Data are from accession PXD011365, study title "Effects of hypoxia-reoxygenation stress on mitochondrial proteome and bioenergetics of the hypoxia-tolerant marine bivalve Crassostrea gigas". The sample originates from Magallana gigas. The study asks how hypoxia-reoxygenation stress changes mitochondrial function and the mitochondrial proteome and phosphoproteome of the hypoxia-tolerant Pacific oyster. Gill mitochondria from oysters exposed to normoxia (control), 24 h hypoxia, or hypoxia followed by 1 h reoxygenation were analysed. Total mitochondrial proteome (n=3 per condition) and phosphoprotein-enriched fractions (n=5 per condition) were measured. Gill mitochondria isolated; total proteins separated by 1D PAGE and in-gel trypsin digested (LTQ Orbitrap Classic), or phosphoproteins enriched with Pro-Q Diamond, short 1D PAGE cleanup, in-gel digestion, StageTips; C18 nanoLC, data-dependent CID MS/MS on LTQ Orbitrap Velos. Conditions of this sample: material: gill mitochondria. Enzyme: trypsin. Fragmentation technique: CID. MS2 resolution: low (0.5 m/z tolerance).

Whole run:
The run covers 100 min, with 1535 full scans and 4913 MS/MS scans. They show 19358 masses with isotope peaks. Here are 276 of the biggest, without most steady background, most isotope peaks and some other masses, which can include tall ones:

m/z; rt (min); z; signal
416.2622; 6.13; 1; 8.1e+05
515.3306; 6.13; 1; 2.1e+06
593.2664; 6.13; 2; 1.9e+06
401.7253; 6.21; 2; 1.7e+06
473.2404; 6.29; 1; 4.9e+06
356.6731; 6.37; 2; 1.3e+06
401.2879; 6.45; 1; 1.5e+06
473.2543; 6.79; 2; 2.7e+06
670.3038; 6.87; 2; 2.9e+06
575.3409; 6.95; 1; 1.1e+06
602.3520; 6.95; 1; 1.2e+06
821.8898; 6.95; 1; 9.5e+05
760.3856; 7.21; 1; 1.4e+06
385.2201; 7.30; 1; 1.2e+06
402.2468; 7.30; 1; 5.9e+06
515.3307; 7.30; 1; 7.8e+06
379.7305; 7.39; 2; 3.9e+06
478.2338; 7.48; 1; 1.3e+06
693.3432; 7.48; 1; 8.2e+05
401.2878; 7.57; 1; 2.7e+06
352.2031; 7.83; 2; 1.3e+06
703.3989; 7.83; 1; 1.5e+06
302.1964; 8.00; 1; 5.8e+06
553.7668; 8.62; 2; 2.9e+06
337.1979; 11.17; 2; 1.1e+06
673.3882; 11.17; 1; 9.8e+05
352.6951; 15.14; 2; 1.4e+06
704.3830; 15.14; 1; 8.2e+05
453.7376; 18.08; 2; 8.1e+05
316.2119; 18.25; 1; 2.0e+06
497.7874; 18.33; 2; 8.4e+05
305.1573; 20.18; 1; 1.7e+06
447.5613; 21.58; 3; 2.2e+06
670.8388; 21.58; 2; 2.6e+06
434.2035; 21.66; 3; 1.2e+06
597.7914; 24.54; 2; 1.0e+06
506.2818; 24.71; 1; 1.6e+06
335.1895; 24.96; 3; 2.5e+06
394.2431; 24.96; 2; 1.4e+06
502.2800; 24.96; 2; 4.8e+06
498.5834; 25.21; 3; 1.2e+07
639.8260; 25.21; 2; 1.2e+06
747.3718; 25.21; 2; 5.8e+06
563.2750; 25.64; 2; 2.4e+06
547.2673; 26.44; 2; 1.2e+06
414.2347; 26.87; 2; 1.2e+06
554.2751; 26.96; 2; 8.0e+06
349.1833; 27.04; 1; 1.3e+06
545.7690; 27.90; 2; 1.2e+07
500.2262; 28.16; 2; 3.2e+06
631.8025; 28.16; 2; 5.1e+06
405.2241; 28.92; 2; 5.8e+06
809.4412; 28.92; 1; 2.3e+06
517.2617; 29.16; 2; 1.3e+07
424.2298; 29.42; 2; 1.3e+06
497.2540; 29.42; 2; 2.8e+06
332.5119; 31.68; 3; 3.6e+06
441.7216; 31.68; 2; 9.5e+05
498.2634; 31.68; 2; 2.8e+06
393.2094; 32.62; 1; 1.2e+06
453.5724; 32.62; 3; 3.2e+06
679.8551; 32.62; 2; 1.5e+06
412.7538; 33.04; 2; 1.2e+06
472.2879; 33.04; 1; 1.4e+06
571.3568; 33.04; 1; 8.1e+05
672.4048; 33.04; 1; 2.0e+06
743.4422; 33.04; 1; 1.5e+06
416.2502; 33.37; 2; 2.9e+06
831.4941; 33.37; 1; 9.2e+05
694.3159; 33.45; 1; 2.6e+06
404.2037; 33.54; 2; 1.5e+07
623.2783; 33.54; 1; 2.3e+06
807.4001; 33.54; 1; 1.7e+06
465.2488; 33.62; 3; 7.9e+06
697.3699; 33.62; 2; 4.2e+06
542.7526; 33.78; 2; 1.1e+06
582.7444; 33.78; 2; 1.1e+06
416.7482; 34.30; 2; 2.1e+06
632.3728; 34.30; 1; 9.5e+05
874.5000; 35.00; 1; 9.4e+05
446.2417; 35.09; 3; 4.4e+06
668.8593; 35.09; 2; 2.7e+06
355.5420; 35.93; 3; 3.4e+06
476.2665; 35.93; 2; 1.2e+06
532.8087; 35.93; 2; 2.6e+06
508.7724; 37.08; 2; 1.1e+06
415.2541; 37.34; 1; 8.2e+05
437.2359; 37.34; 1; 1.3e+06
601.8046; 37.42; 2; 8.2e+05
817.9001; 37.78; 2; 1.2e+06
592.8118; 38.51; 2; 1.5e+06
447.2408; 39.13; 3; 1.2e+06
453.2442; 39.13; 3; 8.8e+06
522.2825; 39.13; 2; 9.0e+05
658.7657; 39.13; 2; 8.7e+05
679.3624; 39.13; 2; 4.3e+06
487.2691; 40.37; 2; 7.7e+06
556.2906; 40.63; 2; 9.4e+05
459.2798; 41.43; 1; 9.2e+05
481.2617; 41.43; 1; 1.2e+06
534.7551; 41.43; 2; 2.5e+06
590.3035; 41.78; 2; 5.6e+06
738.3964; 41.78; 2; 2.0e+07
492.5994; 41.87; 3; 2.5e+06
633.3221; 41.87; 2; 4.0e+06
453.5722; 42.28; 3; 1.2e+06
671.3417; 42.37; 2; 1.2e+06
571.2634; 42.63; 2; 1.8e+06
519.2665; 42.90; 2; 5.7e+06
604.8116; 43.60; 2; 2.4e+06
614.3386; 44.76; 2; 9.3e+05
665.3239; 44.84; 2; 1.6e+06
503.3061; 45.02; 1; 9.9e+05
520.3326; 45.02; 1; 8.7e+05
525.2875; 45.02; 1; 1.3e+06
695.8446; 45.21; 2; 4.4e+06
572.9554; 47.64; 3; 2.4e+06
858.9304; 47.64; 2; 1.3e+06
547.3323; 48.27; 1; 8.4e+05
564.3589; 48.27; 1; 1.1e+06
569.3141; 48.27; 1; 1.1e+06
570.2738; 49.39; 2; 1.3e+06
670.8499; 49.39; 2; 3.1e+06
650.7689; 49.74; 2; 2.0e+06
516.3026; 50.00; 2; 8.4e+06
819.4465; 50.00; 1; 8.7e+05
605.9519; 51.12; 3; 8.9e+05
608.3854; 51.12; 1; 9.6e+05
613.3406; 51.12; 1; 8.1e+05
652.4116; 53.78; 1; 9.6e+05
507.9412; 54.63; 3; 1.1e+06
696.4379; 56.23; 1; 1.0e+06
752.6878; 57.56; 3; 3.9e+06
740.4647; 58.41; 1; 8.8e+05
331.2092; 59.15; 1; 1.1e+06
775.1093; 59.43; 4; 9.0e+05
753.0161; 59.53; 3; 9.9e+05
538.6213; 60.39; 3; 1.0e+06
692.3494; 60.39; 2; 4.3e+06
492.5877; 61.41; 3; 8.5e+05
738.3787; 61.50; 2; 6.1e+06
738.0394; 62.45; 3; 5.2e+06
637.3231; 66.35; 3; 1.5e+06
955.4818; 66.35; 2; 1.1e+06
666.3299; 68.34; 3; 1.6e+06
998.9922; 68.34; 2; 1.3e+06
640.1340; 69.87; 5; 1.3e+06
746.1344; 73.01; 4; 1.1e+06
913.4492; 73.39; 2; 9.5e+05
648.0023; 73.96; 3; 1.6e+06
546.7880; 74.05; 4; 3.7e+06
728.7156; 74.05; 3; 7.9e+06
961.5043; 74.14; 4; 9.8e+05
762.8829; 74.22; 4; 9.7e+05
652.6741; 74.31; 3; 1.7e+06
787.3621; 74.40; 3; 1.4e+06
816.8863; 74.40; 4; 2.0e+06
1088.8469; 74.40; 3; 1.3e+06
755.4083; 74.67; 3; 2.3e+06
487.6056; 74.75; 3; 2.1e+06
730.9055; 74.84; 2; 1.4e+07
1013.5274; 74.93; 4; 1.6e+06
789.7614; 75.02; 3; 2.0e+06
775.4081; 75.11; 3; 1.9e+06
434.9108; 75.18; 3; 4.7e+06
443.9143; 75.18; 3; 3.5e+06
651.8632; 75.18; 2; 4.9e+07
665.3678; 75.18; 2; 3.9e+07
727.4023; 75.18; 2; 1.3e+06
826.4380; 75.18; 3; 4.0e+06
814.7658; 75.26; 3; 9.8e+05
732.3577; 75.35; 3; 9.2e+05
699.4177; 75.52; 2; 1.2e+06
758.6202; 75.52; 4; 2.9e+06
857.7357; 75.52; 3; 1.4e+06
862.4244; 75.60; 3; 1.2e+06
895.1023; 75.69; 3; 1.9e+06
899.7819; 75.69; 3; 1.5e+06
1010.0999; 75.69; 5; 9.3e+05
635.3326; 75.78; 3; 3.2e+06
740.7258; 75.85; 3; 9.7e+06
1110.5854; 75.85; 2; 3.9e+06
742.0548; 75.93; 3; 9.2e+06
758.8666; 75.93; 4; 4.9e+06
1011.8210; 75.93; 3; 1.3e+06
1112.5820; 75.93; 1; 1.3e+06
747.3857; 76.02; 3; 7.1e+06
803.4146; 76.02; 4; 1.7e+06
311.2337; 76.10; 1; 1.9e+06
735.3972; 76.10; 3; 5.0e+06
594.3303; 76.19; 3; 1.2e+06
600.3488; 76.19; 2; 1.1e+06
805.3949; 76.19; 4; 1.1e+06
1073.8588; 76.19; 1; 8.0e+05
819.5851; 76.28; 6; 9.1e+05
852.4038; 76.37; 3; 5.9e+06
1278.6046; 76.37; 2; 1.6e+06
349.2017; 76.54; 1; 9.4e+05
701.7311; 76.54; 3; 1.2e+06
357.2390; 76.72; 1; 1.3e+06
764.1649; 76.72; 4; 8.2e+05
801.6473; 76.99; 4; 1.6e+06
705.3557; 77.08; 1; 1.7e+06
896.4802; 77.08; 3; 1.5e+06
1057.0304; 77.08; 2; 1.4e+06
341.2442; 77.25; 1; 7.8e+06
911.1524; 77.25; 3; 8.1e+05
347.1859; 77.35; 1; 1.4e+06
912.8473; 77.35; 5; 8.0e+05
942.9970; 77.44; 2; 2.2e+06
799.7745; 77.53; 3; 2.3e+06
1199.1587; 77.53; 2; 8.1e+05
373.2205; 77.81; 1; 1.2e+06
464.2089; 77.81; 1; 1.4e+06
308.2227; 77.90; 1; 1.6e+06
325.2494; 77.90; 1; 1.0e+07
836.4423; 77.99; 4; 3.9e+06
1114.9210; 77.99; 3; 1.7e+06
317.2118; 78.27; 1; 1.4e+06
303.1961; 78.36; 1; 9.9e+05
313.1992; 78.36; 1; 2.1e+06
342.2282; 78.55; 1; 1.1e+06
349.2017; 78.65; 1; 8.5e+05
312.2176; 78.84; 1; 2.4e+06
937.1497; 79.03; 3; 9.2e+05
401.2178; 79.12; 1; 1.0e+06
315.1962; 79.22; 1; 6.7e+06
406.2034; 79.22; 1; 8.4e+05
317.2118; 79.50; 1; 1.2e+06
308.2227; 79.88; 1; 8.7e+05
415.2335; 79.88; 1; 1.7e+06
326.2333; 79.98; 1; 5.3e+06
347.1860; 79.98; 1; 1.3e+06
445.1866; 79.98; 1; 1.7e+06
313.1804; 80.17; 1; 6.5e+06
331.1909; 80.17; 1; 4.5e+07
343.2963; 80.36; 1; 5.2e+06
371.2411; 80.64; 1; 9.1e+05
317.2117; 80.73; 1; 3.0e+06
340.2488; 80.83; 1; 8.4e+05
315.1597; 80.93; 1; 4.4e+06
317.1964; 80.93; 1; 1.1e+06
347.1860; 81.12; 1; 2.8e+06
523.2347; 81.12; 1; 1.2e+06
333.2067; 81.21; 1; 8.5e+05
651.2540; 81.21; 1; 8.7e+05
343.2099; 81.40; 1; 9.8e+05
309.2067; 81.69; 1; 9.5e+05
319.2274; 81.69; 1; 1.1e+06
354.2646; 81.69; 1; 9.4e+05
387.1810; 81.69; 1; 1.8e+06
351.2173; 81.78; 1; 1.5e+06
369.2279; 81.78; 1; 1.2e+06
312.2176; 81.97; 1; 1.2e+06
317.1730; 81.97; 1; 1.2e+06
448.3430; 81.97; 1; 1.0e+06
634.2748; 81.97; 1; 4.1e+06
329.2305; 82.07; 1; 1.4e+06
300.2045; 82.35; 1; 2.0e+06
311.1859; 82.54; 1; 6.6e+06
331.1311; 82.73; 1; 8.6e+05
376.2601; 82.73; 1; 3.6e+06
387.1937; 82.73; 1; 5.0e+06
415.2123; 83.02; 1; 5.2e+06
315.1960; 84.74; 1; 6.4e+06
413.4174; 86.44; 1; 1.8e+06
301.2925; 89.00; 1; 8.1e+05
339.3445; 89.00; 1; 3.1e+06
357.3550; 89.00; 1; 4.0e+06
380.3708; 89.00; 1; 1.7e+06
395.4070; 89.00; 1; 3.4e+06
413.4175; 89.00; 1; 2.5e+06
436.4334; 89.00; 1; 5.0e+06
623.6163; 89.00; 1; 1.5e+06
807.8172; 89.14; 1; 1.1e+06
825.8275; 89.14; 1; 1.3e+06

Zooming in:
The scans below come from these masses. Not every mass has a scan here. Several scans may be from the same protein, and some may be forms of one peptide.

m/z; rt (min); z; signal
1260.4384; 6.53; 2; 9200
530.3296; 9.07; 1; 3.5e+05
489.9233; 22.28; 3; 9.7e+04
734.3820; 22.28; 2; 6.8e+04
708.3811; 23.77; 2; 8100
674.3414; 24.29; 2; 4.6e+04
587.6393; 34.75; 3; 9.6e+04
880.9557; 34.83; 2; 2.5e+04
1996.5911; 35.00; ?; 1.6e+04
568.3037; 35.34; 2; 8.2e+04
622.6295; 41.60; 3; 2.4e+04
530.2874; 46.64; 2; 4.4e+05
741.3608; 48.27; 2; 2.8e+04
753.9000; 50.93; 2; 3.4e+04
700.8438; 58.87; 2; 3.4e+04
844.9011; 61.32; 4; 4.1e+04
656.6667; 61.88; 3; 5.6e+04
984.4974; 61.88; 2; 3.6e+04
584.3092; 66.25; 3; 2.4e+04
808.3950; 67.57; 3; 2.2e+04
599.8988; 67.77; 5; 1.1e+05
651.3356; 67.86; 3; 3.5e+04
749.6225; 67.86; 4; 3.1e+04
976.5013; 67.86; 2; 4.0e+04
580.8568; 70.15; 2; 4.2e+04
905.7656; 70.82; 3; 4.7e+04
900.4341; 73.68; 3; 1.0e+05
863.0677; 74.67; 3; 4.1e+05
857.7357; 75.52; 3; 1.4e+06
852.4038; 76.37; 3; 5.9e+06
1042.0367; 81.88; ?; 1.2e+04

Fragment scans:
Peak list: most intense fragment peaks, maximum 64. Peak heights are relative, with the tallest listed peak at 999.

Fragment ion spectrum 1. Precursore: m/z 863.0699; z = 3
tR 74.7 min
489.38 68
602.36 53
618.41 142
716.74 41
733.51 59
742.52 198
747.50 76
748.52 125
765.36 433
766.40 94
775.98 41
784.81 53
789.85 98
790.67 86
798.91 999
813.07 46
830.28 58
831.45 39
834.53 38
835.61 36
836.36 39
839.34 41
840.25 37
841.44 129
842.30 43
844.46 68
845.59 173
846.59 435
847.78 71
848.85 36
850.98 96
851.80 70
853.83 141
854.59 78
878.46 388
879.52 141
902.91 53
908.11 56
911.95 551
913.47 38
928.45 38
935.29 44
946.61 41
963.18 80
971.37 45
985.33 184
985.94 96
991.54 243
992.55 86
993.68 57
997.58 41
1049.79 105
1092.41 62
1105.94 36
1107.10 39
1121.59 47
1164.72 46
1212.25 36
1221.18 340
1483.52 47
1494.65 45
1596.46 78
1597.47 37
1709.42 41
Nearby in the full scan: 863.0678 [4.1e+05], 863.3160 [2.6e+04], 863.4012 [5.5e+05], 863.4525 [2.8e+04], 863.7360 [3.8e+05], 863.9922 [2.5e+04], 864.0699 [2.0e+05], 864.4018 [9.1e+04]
Marked peaks:
489.38: y4
618.41: y5
765.36: y6
878.46: y7
991.54: y8
748.52: y12 2+
813.07: y13 2+
1092.41: b10
1483.52: b13
742.52: b13 2+
1596.46: b14
798.91: b14 2+
911.95: b16 2+
985.33: b17 2+
1107.10: b19 2+
1164.72: b20 2+
1221.18: b21 2+
789.85: b14-H2O 2+
846.59: b15-H2O 2+
902.91: b16-H2O 2+
836.36: a8
853.83: y14-H2O 2+ or y14-NH3 2+
1049.79: b18 2+ or y17-NH3 2+
766.40: y6 13C
879.52: y7 13C
992.55: y8 13C
1597.47: b14 13C
Assignment: ISQSGEDM[Oxidation]VEEM[Oxidation]DLIIFENDLK [0.90]

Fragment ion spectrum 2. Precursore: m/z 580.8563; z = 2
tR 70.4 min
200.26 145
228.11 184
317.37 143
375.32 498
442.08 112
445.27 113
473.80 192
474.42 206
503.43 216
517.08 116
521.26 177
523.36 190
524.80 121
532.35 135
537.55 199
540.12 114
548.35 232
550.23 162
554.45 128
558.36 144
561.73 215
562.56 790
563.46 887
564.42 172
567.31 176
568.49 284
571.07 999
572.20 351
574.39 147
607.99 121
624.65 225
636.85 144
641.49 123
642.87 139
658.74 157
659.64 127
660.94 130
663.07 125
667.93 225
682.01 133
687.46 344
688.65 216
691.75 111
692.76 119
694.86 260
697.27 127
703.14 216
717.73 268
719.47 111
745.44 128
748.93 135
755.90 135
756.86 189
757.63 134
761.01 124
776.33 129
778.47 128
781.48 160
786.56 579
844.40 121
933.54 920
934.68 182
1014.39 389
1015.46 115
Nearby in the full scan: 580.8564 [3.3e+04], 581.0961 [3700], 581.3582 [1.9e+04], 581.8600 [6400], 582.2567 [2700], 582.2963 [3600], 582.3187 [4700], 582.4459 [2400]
Marked peaks:
317.37: y3
503.43: y5
574.39: y6
687.46: y7
786.56: y8
933.54: y9
228.11: b2
375.32: b3
474.42: b4
844.40: b8
1014.39: b10
200.26: a2
934.68: y9 13C
1015.46: b10 13C
Assignment: NLFVIAVSGIK [0.99]

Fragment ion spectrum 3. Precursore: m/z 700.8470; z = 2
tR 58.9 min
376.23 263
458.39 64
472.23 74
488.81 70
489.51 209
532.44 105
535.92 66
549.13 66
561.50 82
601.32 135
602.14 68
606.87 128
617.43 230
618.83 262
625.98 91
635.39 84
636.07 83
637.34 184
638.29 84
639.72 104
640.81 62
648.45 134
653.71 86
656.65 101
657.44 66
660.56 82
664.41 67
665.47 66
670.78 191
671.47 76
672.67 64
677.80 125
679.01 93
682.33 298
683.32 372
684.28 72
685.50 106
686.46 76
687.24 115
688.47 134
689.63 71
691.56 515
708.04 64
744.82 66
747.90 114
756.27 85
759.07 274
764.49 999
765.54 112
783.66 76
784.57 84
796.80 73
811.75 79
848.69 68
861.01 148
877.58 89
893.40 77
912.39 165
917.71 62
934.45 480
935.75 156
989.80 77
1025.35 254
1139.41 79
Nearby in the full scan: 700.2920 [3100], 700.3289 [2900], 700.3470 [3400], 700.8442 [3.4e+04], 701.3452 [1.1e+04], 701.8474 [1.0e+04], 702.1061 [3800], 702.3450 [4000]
Marked peaks: none made
Assignment: unassigned

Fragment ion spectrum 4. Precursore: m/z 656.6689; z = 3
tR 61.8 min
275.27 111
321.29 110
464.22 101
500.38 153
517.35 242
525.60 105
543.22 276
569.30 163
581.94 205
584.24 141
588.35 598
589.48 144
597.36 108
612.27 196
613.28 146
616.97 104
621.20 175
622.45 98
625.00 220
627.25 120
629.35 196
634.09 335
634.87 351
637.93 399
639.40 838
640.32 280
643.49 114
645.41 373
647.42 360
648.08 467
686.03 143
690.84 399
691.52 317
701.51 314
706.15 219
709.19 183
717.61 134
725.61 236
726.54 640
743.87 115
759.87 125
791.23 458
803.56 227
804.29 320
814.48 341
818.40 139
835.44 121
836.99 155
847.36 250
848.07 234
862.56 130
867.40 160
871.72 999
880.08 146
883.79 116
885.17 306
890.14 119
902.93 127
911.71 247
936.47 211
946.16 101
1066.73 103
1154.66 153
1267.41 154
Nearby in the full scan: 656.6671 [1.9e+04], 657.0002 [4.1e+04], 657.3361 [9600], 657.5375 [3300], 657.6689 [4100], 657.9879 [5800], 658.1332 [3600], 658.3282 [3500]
Marked peaks:
275.27: y2
517.35: y4
588.35: y5
701.51: y6
814.48: y7
1154.66: b11
1267.41: b12
634.09: b12 2+
690.84: b13 2+
726.54: b14 2+
791.23: b15 2+
847.36: b16 2+
911.71: b17 2+
500.38: y4-NH3
717.61: b14-H2O 2+
589.48: y5 13C
Assignment: VTVTSSM[Oxidation]TSDELLAELQK [0.90]

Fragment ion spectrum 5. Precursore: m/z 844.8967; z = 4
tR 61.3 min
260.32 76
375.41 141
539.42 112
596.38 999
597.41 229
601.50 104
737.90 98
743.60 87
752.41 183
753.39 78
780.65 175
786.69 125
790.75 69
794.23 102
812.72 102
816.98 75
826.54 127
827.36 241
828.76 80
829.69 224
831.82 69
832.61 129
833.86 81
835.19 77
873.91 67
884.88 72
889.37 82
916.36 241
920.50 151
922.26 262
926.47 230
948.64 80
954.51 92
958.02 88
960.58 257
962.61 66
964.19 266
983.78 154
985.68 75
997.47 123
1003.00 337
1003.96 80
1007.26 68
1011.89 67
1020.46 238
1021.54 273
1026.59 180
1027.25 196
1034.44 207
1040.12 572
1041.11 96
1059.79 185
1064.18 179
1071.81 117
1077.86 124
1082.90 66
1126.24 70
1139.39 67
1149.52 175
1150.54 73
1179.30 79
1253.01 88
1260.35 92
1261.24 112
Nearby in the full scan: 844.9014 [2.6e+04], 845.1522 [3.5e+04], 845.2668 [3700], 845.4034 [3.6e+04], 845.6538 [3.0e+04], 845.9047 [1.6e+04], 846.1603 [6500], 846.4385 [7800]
Marked peaks: none made
Assignment: no confident match

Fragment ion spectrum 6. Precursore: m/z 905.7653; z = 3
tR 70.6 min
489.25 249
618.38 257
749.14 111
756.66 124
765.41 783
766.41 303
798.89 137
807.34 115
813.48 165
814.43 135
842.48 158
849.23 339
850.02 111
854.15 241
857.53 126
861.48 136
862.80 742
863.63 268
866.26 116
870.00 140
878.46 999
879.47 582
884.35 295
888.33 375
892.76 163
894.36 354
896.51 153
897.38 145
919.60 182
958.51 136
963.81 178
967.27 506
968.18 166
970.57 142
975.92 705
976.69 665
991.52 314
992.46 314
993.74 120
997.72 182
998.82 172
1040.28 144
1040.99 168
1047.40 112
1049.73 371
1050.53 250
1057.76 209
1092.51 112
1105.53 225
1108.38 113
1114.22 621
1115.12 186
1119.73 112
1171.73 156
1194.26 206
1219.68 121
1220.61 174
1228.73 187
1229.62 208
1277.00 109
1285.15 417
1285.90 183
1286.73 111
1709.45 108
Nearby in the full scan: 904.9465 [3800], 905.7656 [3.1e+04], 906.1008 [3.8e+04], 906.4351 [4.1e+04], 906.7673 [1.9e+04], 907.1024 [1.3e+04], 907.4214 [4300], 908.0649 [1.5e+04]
Relative to scan 1, the neutral mass is about 128.09 Da heavier. Recurring here: scan 1's y4, y5, y6, y7 and y8. Moved by the same mass, divided by the ion's charge: that scan's b10 to 1220.61 (b11 here), b16 2+ to 975.92 (b17 2+ here), b17 2+ to 1049.73 (b18 2+ here), b21 2+ to 1285.15 (b22 2+ here).
Marked peaks:
489.25: y4
618.38: y5
765.41: y6
878.46: y7
991.52: y8
1219.68: y10
993.74: y16 2+
1194.26: y20 2+
992.46: b9
1220.61: b11
749.14: b13 2+
919.60: b16 2+
975.92: b17 2+
1049.73: b18 2+
1114.22: b19 2+
1285.15: b22 2+
861.48: y7-NH3
862.80: b15 2+ or y14 2+
1228.73: b21 2+ or y21-H2O 2+
766.41: y6 13C
879.47: y7 13C
Assignment: KISQSGEDM[Oxidation]VEEM[Oxidation]DLIIFENDLK [0.99]

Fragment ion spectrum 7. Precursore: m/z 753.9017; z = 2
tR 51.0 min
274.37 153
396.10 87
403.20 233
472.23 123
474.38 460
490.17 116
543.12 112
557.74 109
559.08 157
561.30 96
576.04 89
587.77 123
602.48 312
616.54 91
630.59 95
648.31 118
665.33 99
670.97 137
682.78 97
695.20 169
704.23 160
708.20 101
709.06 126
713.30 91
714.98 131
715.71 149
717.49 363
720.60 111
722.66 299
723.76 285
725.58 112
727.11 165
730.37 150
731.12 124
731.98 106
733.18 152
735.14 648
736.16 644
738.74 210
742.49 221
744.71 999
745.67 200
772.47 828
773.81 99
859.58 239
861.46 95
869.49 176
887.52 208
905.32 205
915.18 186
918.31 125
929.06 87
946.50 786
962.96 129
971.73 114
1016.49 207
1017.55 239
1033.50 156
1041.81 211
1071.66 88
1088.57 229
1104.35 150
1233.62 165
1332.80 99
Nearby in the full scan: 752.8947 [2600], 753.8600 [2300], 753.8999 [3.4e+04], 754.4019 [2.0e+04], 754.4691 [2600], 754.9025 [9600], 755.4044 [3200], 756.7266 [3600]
Marked peaks:
274.37: y2
403.20: y3
474.38: y4
602.48: y5
772.47: y7
859.58: y8
946.50: y9
1017.55: y10
1088.57: y11
490.17: b5
561.30: b6
648.31: b7
735.14: b8
905.32: b10
1033.50: b11
1233.62: b13
1332.80: b14
472.23: b5-H2O
717.49: b8-H2O
887.52: b10-H2O
1016.49: b11-NH3
744.71: precursor-H2O 2+
Assignment: FSALAASSGIQAEVR [0.99]

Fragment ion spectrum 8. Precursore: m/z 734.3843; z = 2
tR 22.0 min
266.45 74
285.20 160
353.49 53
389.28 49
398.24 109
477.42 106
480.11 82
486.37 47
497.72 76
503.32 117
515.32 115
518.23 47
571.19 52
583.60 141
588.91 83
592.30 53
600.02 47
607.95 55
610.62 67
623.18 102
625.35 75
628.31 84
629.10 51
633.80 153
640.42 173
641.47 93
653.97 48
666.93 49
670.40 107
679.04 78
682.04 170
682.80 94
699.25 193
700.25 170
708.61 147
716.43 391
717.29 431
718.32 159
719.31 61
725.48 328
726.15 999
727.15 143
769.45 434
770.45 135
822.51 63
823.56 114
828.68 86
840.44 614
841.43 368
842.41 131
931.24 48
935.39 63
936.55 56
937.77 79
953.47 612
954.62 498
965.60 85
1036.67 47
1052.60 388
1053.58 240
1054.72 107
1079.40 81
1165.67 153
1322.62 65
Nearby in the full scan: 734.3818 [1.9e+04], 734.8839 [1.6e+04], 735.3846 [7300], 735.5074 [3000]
Marked peaks:
389.28: y3
503.32: y4
640.42: y5
769.45: y6
840.44: y7
953.47: y8
477.42: y8 2+
1052.60: y9
1165.67: y10
583.60: y10 2+
633.80: y11 2+
515.32: b5
628.31: b6
965.60: b9
486.37: y4-NH3
822.51: y7-H2O
285.20: b3-H2O
398.24: b4-H2O
725.48: precursor-H2O 2+
641.47: y5 13C
770.45: y6 13C
841.43: y7 13C
1053.58: y9 13C
Assignment: NSTLVIAEHNNQK [0.99]

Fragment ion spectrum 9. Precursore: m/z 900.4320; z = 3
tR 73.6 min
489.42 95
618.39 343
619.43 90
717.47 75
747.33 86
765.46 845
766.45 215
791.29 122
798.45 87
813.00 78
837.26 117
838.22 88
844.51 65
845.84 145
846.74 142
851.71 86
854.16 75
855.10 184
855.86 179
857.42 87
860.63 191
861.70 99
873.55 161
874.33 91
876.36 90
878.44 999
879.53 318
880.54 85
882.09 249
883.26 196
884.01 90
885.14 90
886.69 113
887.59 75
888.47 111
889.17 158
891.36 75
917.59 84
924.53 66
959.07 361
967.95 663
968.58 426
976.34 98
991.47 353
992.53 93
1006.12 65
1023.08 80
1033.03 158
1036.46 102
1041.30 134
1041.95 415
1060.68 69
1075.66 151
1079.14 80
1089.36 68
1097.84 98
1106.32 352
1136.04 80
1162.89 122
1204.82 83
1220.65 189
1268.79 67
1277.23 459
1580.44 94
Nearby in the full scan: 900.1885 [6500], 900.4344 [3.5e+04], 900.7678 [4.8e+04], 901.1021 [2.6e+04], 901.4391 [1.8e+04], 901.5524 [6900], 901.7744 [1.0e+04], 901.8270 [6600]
Compared with scan 6, the neutral mass is about 16.00 Da lighter. The peaks in common include that scan's y4, y5, y6, y7 and y8. Shifted by that mass, divided by the ion's charge: that scan's b17 2+ to 967.95, b18 2+ to 1041.95, b19 2+ to 1106.32, b22 2+ to 1277.23.
Marked peaks:
489.42: y4
618.39: y5
765.46: y6
878.44: y7
991.47: y8
813.00: y13 2+
1075.66: b10
798.45: b14 2+
855.10: b15 2+
967.95: b17 2+
1041.95: b18 2+
1106.32: b19 2+
1277.23: b22 2+
959.07: b17-H2O 2+
1220.65: b21 2+ or y21-H2O 2+
619.43: y5 13C
766.45: y6 13C
879.53: y7 13C
992.53: y8 13C
Assignment: KISQSGEDMVEEM[Oxidation]DLIIFENDLK [0.95]

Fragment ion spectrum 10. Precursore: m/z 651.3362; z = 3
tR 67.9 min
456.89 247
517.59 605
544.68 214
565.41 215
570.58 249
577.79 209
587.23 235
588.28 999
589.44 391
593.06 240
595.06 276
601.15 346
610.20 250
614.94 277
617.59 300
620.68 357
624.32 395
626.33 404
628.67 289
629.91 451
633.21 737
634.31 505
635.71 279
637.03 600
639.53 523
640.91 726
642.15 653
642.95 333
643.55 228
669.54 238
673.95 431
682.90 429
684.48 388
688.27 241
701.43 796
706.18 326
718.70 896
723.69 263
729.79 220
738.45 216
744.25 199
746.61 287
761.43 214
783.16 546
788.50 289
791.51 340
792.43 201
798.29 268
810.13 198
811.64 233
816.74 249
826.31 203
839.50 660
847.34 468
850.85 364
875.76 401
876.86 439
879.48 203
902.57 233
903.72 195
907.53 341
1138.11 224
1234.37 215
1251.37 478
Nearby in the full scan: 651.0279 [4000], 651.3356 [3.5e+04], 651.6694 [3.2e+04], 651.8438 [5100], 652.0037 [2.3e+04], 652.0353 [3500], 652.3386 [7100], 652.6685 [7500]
Relative to scan 4, this peptide measures about 16.00 Da lighter. Recurring here: scan 4's y5 and y6. Shifted by that mass, divided by the ion's charge: that scan's b12 2+ to 626.33, b13 2+ to 682.90, b14 2+ to 718.70, b15 2+ to 783.16, b16 2+ to 839.50.
Marked peaks:
588.28: y5
701.43: y6
624.32: y11 2+
876.86: y16 2+
706.18: b7
626.33: b12 2+
682.90: b13 2+
718.70: b14 2+
783.16: b15 2+
839.50: b16 2+
614.94: y11-H2O 2+
688.27: b7-H2O
673.95: b13-H2O 2+
589.44: y5 13C
Assignment: VTVTSSMTSDELLAELQK [0.90]

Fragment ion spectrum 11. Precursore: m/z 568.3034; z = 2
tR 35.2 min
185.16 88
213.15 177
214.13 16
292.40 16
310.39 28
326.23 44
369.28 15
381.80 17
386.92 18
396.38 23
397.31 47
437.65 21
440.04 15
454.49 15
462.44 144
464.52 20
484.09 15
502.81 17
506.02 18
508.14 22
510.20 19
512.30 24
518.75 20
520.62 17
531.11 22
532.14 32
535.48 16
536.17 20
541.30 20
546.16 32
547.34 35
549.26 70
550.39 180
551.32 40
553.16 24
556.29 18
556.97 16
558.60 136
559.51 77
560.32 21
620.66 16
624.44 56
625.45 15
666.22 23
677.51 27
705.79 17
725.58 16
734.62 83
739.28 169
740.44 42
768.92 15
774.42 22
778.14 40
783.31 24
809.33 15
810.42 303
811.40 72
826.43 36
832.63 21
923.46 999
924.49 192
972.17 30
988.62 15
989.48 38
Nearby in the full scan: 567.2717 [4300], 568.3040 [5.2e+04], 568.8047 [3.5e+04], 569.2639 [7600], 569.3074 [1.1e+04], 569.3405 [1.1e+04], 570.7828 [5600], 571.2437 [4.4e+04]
Marked peaks:
624.44: y5
739.28: y6
810.42: y7
923.46: y8
462.44: y8 2+
213.15: b2
326.23: b3
397.31: b4
512.30: b5
826.43: b8
989.48: b9
185.16: a2
625.45: y5 13C
740.44: y6 13C
811.40: y7 13C
924.49: y8 13C
Assignment: VILADNEAYK [0.99]

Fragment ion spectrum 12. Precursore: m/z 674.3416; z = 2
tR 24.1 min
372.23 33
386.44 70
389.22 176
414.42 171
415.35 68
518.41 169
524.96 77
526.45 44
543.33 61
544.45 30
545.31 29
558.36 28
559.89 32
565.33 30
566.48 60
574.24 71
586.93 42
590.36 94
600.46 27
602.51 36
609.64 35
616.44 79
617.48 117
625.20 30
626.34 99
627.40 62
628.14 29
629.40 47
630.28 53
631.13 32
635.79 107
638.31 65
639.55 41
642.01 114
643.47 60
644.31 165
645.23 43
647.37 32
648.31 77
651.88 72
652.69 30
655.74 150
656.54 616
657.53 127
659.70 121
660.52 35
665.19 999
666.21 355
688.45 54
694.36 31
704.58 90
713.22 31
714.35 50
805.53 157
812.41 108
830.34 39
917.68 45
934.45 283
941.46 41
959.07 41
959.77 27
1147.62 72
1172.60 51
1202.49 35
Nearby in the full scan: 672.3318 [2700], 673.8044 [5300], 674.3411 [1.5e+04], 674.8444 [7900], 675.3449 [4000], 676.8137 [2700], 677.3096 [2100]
Marked peaks:
389.22: y3
518.41: y4
617.48: y5
704.58: y6
805.53: y7
934.45: y8
1147.62: y10
414.42: b4
543.33: b5
644.31: b6
959.77: b9
372.23: y3-NH3
600.46: y5-NH3
526.45: b5-NH3
626.34: b6-H2O
714.35: b7-NH3
812.41: b8-H2O
386.44: a4
665.19: precursor-H2O 2+
645.23: b6 13C
Assignment: VTNVETSVENQK [0.99]

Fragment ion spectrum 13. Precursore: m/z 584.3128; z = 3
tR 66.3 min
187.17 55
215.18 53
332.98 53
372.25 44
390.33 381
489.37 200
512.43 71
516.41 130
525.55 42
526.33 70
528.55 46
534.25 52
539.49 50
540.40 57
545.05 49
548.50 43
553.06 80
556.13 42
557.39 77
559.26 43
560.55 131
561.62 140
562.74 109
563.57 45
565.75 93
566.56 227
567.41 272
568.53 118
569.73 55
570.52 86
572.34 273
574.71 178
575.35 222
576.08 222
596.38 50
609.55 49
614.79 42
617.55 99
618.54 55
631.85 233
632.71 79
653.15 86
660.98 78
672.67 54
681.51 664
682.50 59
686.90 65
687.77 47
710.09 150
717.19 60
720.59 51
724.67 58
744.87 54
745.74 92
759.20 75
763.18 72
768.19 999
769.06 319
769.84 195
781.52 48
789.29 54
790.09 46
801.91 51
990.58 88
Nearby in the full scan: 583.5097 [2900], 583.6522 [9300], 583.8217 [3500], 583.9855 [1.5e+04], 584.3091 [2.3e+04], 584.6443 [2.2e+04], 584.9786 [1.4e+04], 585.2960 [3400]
Marked peaks:
489.37: y5
560.55: y6
567.41: y12 2+
763.18: y15 2+
596.38: b11 2+
631.85: b12 2+
710.09: b14 2+
745.74: b15 2+
390.33: y4 or b3
681.51: y14 2+ or b13 2+
Assignment: LLYDLADKMGAAVGASR [0.99]

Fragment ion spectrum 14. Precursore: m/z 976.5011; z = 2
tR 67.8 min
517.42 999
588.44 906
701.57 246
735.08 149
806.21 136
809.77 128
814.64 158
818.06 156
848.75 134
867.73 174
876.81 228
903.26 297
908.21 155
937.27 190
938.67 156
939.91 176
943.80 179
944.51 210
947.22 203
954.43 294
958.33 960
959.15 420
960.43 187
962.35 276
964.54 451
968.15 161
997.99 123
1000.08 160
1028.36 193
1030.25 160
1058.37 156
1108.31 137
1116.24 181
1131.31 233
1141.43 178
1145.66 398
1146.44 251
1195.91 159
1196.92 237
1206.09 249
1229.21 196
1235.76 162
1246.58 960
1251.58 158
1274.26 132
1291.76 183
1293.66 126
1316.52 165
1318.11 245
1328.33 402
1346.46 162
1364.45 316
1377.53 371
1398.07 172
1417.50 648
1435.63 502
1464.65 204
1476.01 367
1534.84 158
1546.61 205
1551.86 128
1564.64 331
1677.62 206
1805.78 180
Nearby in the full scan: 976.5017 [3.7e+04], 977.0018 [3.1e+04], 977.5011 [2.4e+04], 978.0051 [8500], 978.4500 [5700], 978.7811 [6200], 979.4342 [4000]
Against scan 4, this peptide measures about 16.00 Da lighter. Recurring here: that scan's y4, y5, y6 and y7. Shifted by that mass: scan 4's b12 to 1251.58.
Marked peaks:
517.42: y4
588.44: y5
701.57: y6
814.64: y7
1058.37: y9
1145.66: y10
1246.58: y11
1377.53: y12
1464.65: y13
1551.86: y14
1251.58: b12
1364.45: b13
1435.63: b14
1564.64: b15
1677.62: b16
1805.78: b17
1346.46: b13-H2O
1417.50: b14-H2O
1546.61: b15-H2O
Assignment: VTVTSSMTSDELLAELQK [0.99]

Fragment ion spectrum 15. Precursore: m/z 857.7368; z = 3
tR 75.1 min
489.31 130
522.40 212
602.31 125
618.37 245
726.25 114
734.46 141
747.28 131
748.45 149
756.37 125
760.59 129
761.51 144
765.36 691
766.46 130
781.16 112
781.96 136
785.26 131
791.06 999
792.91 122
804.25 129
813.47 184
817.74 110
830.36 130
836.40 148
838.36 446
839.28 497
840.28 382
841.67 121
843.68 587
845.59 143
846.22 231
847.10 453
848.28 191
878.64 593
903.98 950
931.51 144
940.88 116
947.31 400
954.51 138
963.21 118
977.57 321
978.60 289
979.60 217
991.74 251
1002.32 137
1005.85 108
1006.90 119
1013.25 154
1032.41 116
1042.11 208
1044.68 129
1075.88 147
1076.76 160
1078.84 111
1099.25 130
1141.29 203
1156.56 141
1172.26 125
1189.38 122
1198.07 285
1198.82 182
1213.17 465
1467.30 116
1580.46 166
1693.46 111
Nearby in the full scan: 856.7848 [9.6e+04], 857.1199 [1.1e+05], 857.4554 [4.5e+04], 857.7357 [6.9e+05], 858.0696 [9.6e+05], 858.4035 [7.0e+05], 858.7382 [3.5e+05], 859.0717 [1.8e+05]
Against scan 1, the neutral mass is about 16.00 Da lighter. The peaks in common include that scan's y4, y5, y6, y7, y8 and y12 2+. Moved by the same mass, divided by the ion's charge: scan 1's b13 2+ to 734.46, b14 to 1580.46, b14 2+ to 791.06, b16 2+ to 903.98, b17 2+ to 977.57.
Marked peaks:
489.31: y4
618.37: y5
765.36: y6
878.64: y7
991.74: y8
748.45: y12 2+
1078.84: y18 2+
602.31: b6
947.31: b9
734.46: b13 2+
1580.46: b14
791.06: b14 2+
847.10: b15 2+
903.98: b16 2+
977.57: b17 2+
1042.11: b18 2+
1099.25: b19 2+
1156.56: b20 2+
1213.17: b21 2+
747.28: y6-H2O
830.36: b8-H2O
781.96: b14-H2O 2+
838.36: b15-H2O 2+
766.46: y6 13C
Assignment: ISQSGEDMVEEM[Oxidation]DLIIFENDLK [0.98]

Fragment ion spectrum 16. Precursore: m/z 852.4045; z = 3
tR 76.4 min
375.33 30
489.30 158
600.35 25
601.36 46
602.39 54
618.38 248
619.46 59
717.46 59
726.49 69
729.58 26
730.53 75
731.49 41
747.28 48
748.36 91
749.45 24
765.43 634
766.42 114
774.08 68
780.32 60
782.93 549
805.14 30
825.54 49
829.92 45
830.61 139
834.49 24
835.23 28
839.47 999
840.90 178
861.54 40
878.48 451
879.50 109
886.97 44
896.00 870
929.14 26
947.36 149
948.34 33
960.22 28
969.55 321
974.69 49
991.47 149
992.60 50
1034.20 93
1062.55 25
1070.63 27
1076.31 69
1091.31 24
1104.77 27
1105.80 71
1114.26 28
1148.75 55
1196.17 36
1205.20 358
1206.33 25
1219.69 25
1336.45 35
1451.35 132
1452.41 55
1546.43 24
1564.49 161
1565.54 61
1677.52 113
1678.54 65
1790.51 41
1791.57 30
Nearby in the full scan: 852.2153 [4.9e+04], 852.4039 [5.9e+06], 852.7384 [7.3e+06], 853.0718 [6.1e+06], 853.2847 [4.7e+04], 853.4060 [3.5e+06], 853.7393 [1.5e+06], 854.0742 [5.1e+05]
Against scan 15, the neutral mass is about 16.00 Da lighter. The peaks in common include that scan's b6, b9, y4, y5, y6, y7 and y8. Shifted by that mass, divided by the ion's charge: that scan's b13 2+ to 726.49, b14 to 1564.49, b14 2+ to 782.93, b15 2+ to 839.47, b16 2+ to 896.00.
Marked peaks:
375.33: y3
489.30: y4
618.38: y5
765.43: y6
878.48: y7
991.47: y8
1219.69: y10
805.14: y13 2+
1070.63: y18 2+
1114.26: y19 2+
602.39: b6
947.36: b9
1076.31: b10
1336.45: b12
1451.35: b13
726.49: b13 2+
1564.49: b14
782.93: b14 2+
1677.52: b15
839.47: b15 2+
896.00: b16 2+
969.55: b17 2+
1034.20: b18 2+
1205.20: b21 2+
600.35: y5-H2O
747.28: y6-H2O
748.36: y6-NH3
830.61: b15-H2O 2+
886.97: b16-H2O 2+
1196.17: b21-H2O 2+
619.46: y5 13C
749.45: y6-NH3 13C
766.42: y6 13C
879.50: y7 13C
948.34: b9 13C
992.60: y8 13C
1452.41: b13 13C
1565.54: b14 13C
1678.54: b15 13C
Assignment: ISQSGEDMVEEMDLIIFENDLK [0.99]

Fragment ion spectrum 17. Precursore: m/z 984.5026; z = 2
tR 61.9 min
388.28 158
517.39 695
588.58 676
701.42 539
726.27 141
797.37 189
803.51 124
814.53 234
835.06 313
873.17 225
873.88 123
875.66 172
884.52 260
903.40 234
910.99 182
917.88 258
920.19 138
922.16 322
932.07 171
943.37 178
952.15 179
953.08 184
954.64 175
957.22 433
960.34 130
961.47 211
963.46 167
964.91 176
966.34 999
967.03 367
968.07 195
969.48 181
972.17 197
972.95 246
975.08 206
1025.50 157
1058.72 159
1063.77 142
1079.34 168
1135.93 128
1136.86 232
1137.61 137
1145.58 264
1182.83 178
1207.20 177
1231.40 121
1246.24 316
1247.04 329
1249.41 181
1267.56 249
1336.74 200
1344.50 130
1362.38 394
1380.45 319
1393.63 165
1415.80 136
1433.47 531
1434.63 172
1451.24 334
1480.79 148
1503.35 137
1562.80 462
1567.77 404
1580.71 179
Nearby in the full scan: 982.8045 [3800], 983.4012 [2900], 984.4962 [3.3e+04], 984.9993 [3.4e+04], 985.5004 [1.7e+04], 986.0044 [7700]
The same neutral mass as scan 4, at another charge and at about the same time. Recurring here: scan 4's b12, y4, y5, y6 and y7.
Marked peaks:
388.28: y3
517.39: y4
588.58: y5
701.42: y6
814.53: y7
943.37: y8
1058.72: y9
1145.58: y10
1393.63: y12
1480.79: y13
1567.77: y14
835.06: y15 2+
884.52: y16 2+
1025.50: b10
1267.56: b12
1380.45: b13
1580.71: b15
1562.80: b15-H2O
Assignment: VTVTSSM[Oxidation]TSDELLAELQK [0.99]

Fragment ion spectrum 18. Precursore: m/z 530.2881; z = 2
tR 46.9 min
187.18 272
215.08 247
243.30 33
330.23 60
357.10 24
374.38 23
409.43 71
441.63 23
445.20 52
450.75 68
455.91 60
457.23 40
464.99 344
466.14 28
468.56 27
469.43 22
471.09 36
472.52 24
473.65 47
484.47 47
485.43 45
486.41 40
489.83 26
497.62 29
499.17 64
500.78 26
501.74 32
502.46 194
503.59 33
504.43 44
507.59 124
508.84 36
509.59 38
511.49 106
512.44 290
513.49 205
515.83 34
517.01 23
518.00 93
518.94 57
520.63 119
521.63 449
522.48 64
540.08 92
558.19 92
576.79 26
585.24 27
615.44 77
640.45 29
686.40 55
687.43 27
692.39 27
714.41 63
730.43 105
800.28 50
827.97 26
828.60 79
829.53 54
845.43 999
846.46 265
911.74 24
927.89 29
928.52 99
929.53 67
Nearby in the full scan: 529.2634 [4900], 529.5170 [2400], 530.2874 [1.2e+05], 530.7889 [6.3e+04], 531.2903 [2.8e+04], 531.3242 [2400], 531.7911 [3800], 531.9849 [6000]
Marked peaks: none made
Assignment: no confident match

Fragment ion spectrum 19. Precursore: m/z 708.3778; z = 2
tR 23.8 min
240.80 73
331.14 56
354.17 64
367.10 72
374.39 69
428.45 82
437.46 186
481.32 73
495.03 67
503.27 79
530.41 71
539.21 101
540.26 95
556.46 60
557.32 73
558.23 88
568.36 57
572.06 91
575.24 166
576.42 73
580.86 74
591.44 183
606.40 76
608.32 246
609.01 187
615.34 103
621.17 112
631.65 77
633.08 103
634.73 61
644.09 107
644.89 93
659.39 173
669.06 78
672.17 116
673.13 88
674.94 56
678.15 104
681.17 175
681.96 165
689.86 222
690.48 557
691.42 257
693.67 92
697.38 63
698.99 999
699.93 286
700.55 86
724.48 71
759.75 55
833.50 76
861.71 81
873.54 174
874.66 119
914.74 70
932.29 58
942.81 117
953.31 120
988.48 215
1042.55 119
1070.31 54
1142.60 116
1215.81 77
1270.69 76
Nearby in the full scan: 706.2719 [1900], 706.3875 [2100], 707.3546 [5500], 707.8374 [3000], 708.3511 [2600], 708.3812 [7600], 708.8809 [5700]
Marked peaks: none made
Assignment: not identified

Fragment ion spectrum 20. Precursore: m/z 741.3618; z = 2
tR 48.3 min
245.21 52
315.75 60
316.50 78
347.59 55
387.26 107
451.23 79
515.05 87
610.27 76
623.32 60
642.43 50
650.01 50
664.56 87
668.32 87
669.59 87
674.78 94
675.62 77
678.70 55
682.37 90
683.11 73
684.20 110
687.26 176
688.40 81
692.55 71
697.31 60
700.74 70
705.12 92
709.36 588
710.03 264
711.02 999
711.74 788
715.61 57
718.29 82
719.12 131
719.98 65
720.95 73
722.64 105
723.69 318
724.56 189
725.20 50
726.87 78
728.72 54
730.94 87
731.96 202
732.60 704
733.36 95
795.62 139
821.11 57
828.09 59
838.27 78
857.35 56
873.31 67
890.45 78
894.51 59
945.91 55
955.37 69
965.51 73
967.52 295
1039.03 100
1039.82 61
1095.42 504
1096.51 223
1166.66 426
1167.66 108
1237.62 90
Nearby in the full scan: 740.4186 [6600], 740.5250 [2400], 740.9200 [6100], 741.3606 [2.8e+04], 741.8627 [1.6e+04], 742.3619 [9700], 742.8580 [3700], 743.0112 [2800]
Marked peaks:
664.56: y6
795.62: y7
967.52: y9
1095.42: y11
1166.66: y12
1237.62: y13
245.21: b2
387.26: b4
515.05: b6
687.26: b8
965.51: b10
732.60: precursor-H2O 2+
688.40: b8 13C
1096.51: y11 13C
1167.66: y12 13C
Assignment: M[Oxidation]PAAGAGDMFVATVK [0.98]

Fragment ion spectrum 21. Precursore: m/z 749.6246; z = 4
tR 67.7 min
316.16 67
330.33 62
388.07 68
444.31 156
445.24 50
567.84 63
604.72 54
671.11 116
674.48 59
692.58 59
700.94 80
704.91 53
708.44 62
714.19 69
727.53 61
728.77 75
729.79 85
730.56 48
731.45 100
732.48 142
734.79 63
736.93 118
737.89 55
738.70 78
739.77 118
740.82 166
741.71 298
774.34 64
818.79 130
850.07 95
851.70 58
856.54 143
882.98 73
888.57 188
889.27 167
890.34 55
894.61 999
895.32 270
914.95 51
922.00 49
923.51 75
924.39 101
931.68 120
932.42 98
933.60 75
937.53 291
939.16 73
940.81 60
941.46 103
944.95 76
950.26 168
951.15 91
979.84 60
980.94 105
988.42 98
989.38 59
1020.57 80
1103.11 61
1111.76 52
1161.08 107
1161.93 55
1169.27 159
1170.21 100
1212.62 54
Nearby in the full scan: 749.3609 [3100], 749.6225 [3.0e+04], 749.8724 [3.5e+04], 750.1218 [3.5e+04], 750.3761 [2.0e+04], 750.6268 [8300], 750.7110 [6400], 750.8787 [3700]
Marked peaks:
444.31: y4
774.34: y7
889.27: y8
1020.57: y9
704.91: y12 2+
818.79: y20 3+
894.61: y22 3+
937.53: y23 3+
316.16: b2
729.79: b11 2+
932.42: b14 2+
988.42: b15 2+
1111.76: b17 2+
741.71: b17 3+
1169.27: b18 2+
1212.62: b19 2+
890.34: y8 13C
Assignment: WENLNLQFKREEQFLMDDSKPAEK [0.99]

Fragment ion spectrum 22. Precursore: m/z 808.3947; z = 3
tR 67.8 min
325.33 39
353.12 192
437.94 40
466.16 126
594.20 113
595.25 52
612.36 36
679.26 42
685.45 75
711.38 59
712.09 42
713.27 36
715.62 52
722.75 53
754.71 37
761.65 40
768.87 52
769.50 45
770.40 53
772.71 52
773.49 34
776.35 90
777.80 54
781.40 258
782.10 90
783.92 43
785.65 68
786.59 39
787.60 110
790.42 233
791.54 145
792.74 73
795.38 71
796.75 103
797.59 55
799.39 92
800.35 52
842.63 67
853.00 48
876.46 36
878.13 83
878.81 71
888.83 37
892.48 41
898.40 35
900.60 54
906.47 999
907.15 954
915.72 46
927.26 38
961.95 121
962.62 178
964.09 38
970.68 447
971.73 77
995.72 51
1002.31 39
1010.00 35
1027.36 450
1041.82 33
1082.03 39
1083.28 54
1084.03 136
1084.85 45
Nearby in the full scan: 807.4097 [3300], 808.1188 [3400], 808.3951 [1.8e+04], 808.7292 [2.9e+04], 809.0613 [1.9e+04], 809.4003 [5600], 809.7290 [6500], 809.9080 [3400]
Marked peaks:
876.46: y7
711.38: y12 2+
768.87: y13 2+
878.13: y15 2+
906.47: y16 2+
970.68: y17 2+
1027.36: y18 2+
1084.03: y19 2+
612.36: b5
353.12: b3-H2O
466.16: b4-H2O
594.20: b5-H2O
799.39: b7-NH3
595.25: b5-H2O 13C
800.35: b7-NH3 13C
Assignment: EQILQGFADM[Oxidation]GIEVDDEIKEK [0.90]

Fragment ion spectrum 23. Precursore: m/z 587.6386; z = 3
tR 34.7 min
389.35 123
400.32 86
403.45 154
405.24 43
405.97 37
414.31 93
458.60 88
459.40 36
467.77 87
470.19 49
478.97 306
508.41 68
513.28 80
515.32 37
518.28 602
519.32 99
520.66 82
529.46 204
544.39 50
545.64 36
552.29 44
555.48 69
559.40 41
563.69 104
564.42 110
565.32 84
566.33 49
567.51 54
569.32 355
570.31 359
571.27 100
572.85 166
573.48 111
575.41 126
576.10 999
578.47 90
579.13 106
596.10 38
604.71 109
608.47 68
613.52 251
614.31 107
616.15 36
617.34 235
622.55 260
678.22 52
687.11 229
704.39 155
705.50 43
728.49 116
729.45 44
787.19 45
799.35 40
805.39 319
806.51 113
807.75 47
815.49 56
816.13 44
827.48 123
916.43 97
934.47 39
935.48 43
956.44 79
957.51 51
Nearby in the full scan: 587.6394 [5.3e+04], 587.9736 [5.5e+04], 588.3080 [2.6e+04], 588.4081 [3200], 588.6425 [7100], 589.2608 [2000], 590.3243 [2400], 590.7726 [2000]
Compared with scan 12, this peptide measures about 413.23 Da heavier. Recurring here: scan 12's y3, y4, y5, y6, y7 and y8. Shifted by that mass: scan 12's b4 to 827.48 (b8 here), b5 to 956.44 (b9 here).
Marked peaks:
389.35: y3
518.28: y4
617.34: y5
704.39: y6
805.39: y7
403.45: y7 2+
934.47: y8
467.77: y8 2+
513.28: b5
728.49: b7
827.48: b8
956.44: b9
478.97: b9 2+
529.46: b10 2+
572.85: b11 2+
622.55: b12 2+
687.11: b13 2+
916.43: y8-H2O
613.52: b12-H2O 2+
414.31: b4 or b8 2+
519.32: y4 13C
705.50: y6 13C
806.51: y7 13C
957.51: b9 13C
Assignment: LGDKVTNVETSVENQK [0.99]

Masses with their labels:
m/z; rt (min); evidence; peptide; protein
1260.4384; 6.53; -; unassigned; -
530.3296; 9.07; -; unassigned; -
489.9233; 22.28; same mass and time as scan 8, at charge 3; NSTLVIAEHNNQK; Electron transfer flavoprotein subunit alpha (A0A8W8HS69)
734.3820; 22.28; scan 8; NSTLVIAEHNNQK; Electron transfer flavoprotein subunit alpha (A0A8W8HS69)
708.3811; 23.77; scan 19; unassigned; -
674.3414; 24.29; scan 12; VTNVETSVENQK; Copper transport protein ATOX1 (A0A8W8L3T9)
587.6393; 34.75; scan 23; LGDKVTNVETSVENQK; Copper transport protein ATOX1 (A0A8W8L3T9)
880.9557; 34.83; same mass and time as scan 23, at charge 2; LGDKVTNVETSVENQK; Copper transport protein ATOX1 (A0A8W8L3T9)
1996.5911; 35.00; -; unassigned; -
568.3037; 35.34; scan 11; VILADNEAYK; Electron transfer flavoprotein subunit alpha (A0A8W8HS69)
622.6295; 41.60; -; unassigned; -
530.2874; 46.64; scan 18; unassigned; -
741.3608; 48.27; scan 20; M[Oxidation]PAAGAGDMFVATVK; Large ribosomal subunit protein uL14 (K1QFN1)
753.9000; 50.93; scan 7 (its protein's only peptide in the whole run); FSALAASSGIQAEVR; UspA domain-containing protein (A0A8W8M1R8) (rests on one peptide)
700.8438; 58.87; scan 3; unassigned; -
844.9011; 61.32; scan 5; unassigned; -
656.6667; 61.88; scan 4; VTVTSSM[Oxidation]TSDELLAELQK; Copper transport protein ATOX1 (A0A8W8L3T9)
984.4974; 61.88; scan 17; VTVTSSM[Oxidation]TSDELLAELQK; Copper transport protein ATOX1 (A0A8W8L3T9)
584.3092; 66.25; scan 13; LLYDLADKMGAAVGASR; Electron transfer flavoprotein subunit alpha (A0A8W8HS69)
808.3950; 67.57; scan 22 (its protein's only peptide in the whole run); EQILQGFADM[Oxidation]GIEVDDEIKEK; EF-hand domain-containing protein (A0A8W8N9N8) (rests on one peptide)
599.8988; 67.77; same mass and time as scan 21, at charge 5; WENLNLQFKREEQFLMDDSKPAEK; ATP synthase subunit d, mitochondrial (A0A8W8MI88)
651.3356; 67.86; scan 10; VTVTSSMTSDELLAELQK; Copper transport protein ATOX1 (A0A8W8L3T9)
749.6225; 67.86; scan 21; WENLNLQFKREEQFLMDDSKPAEK; ATP synthase subunit d, mitochondrial (A0A8W8MI88)
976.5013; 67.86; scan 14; VTVTSSMTSDELLAELQK; Copper transport protein ATOX1 (A0A8W8L3T9)
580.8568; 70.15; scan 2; NLFVIAVSGIK; Large ribosomal subunit protein uL14 (K1QFN1)
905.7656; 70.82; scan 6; KISQSGEDM[Oxidation]VEEM[Oxidation]DLIIFENDLK; ATP synthase subunit d, mitochondrial (A0A8W8MI88)
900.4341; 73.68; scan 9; KISQSGEDMVEEM[Oxidation]DLIIFENDLK; ATP synthase subunit d, mitochondrial (A0A8W8MI88)
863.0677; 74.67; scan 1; ISQSGEDM[Oxidation]VEEM[Oxidation]DLIIFENDLK; ATP synthase subunit d, mitochondrial (A0A8W8MI88)
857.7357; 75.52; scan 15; ISQSGEDMVEEM[Oxidation]DLIIFENDLK; ATP synthase subunit d, mitochondrial (A0A8W8MI88)
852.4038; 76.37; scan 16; ISQSGEDMVEEMDLIIFENDLK; ATP synthase subunit d, mitochondrial (A0A8W8MI88)
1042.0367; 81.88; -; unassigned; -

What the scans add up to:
- Scans 1, 6, 9, 15, 16 and 21: 3 peptides of ATP synthase subunit d, mitochondrial (A0A8W8MI88, Magallana gigas). These scans cover residues 120-142 and 222-245 of its 245 residues.
- Scans 2 and 20: 2 peptides of Large ribosomal subunit protein uL14 (CGI_10024065, K1QFN1, Magallana gigas). These scans cover residues 42-52 and 58-72 of its 146 residues.
- Scans 4, 10, 12, 14, 17 and 23: 3 peptides of Copper transport protein ATOX1 (A0A8W8L3T9, Magallana gigas). These scans cover residues 27-60 of its 71 residues.
- Scans 8, 11 and 13: 3 peptides of Electron transfer flavoprotein subunit alpha (A0A8W8HS69, Magallana gigas). These scans cover residues 22-34, 77-86 and 235-251 of its 335 residues.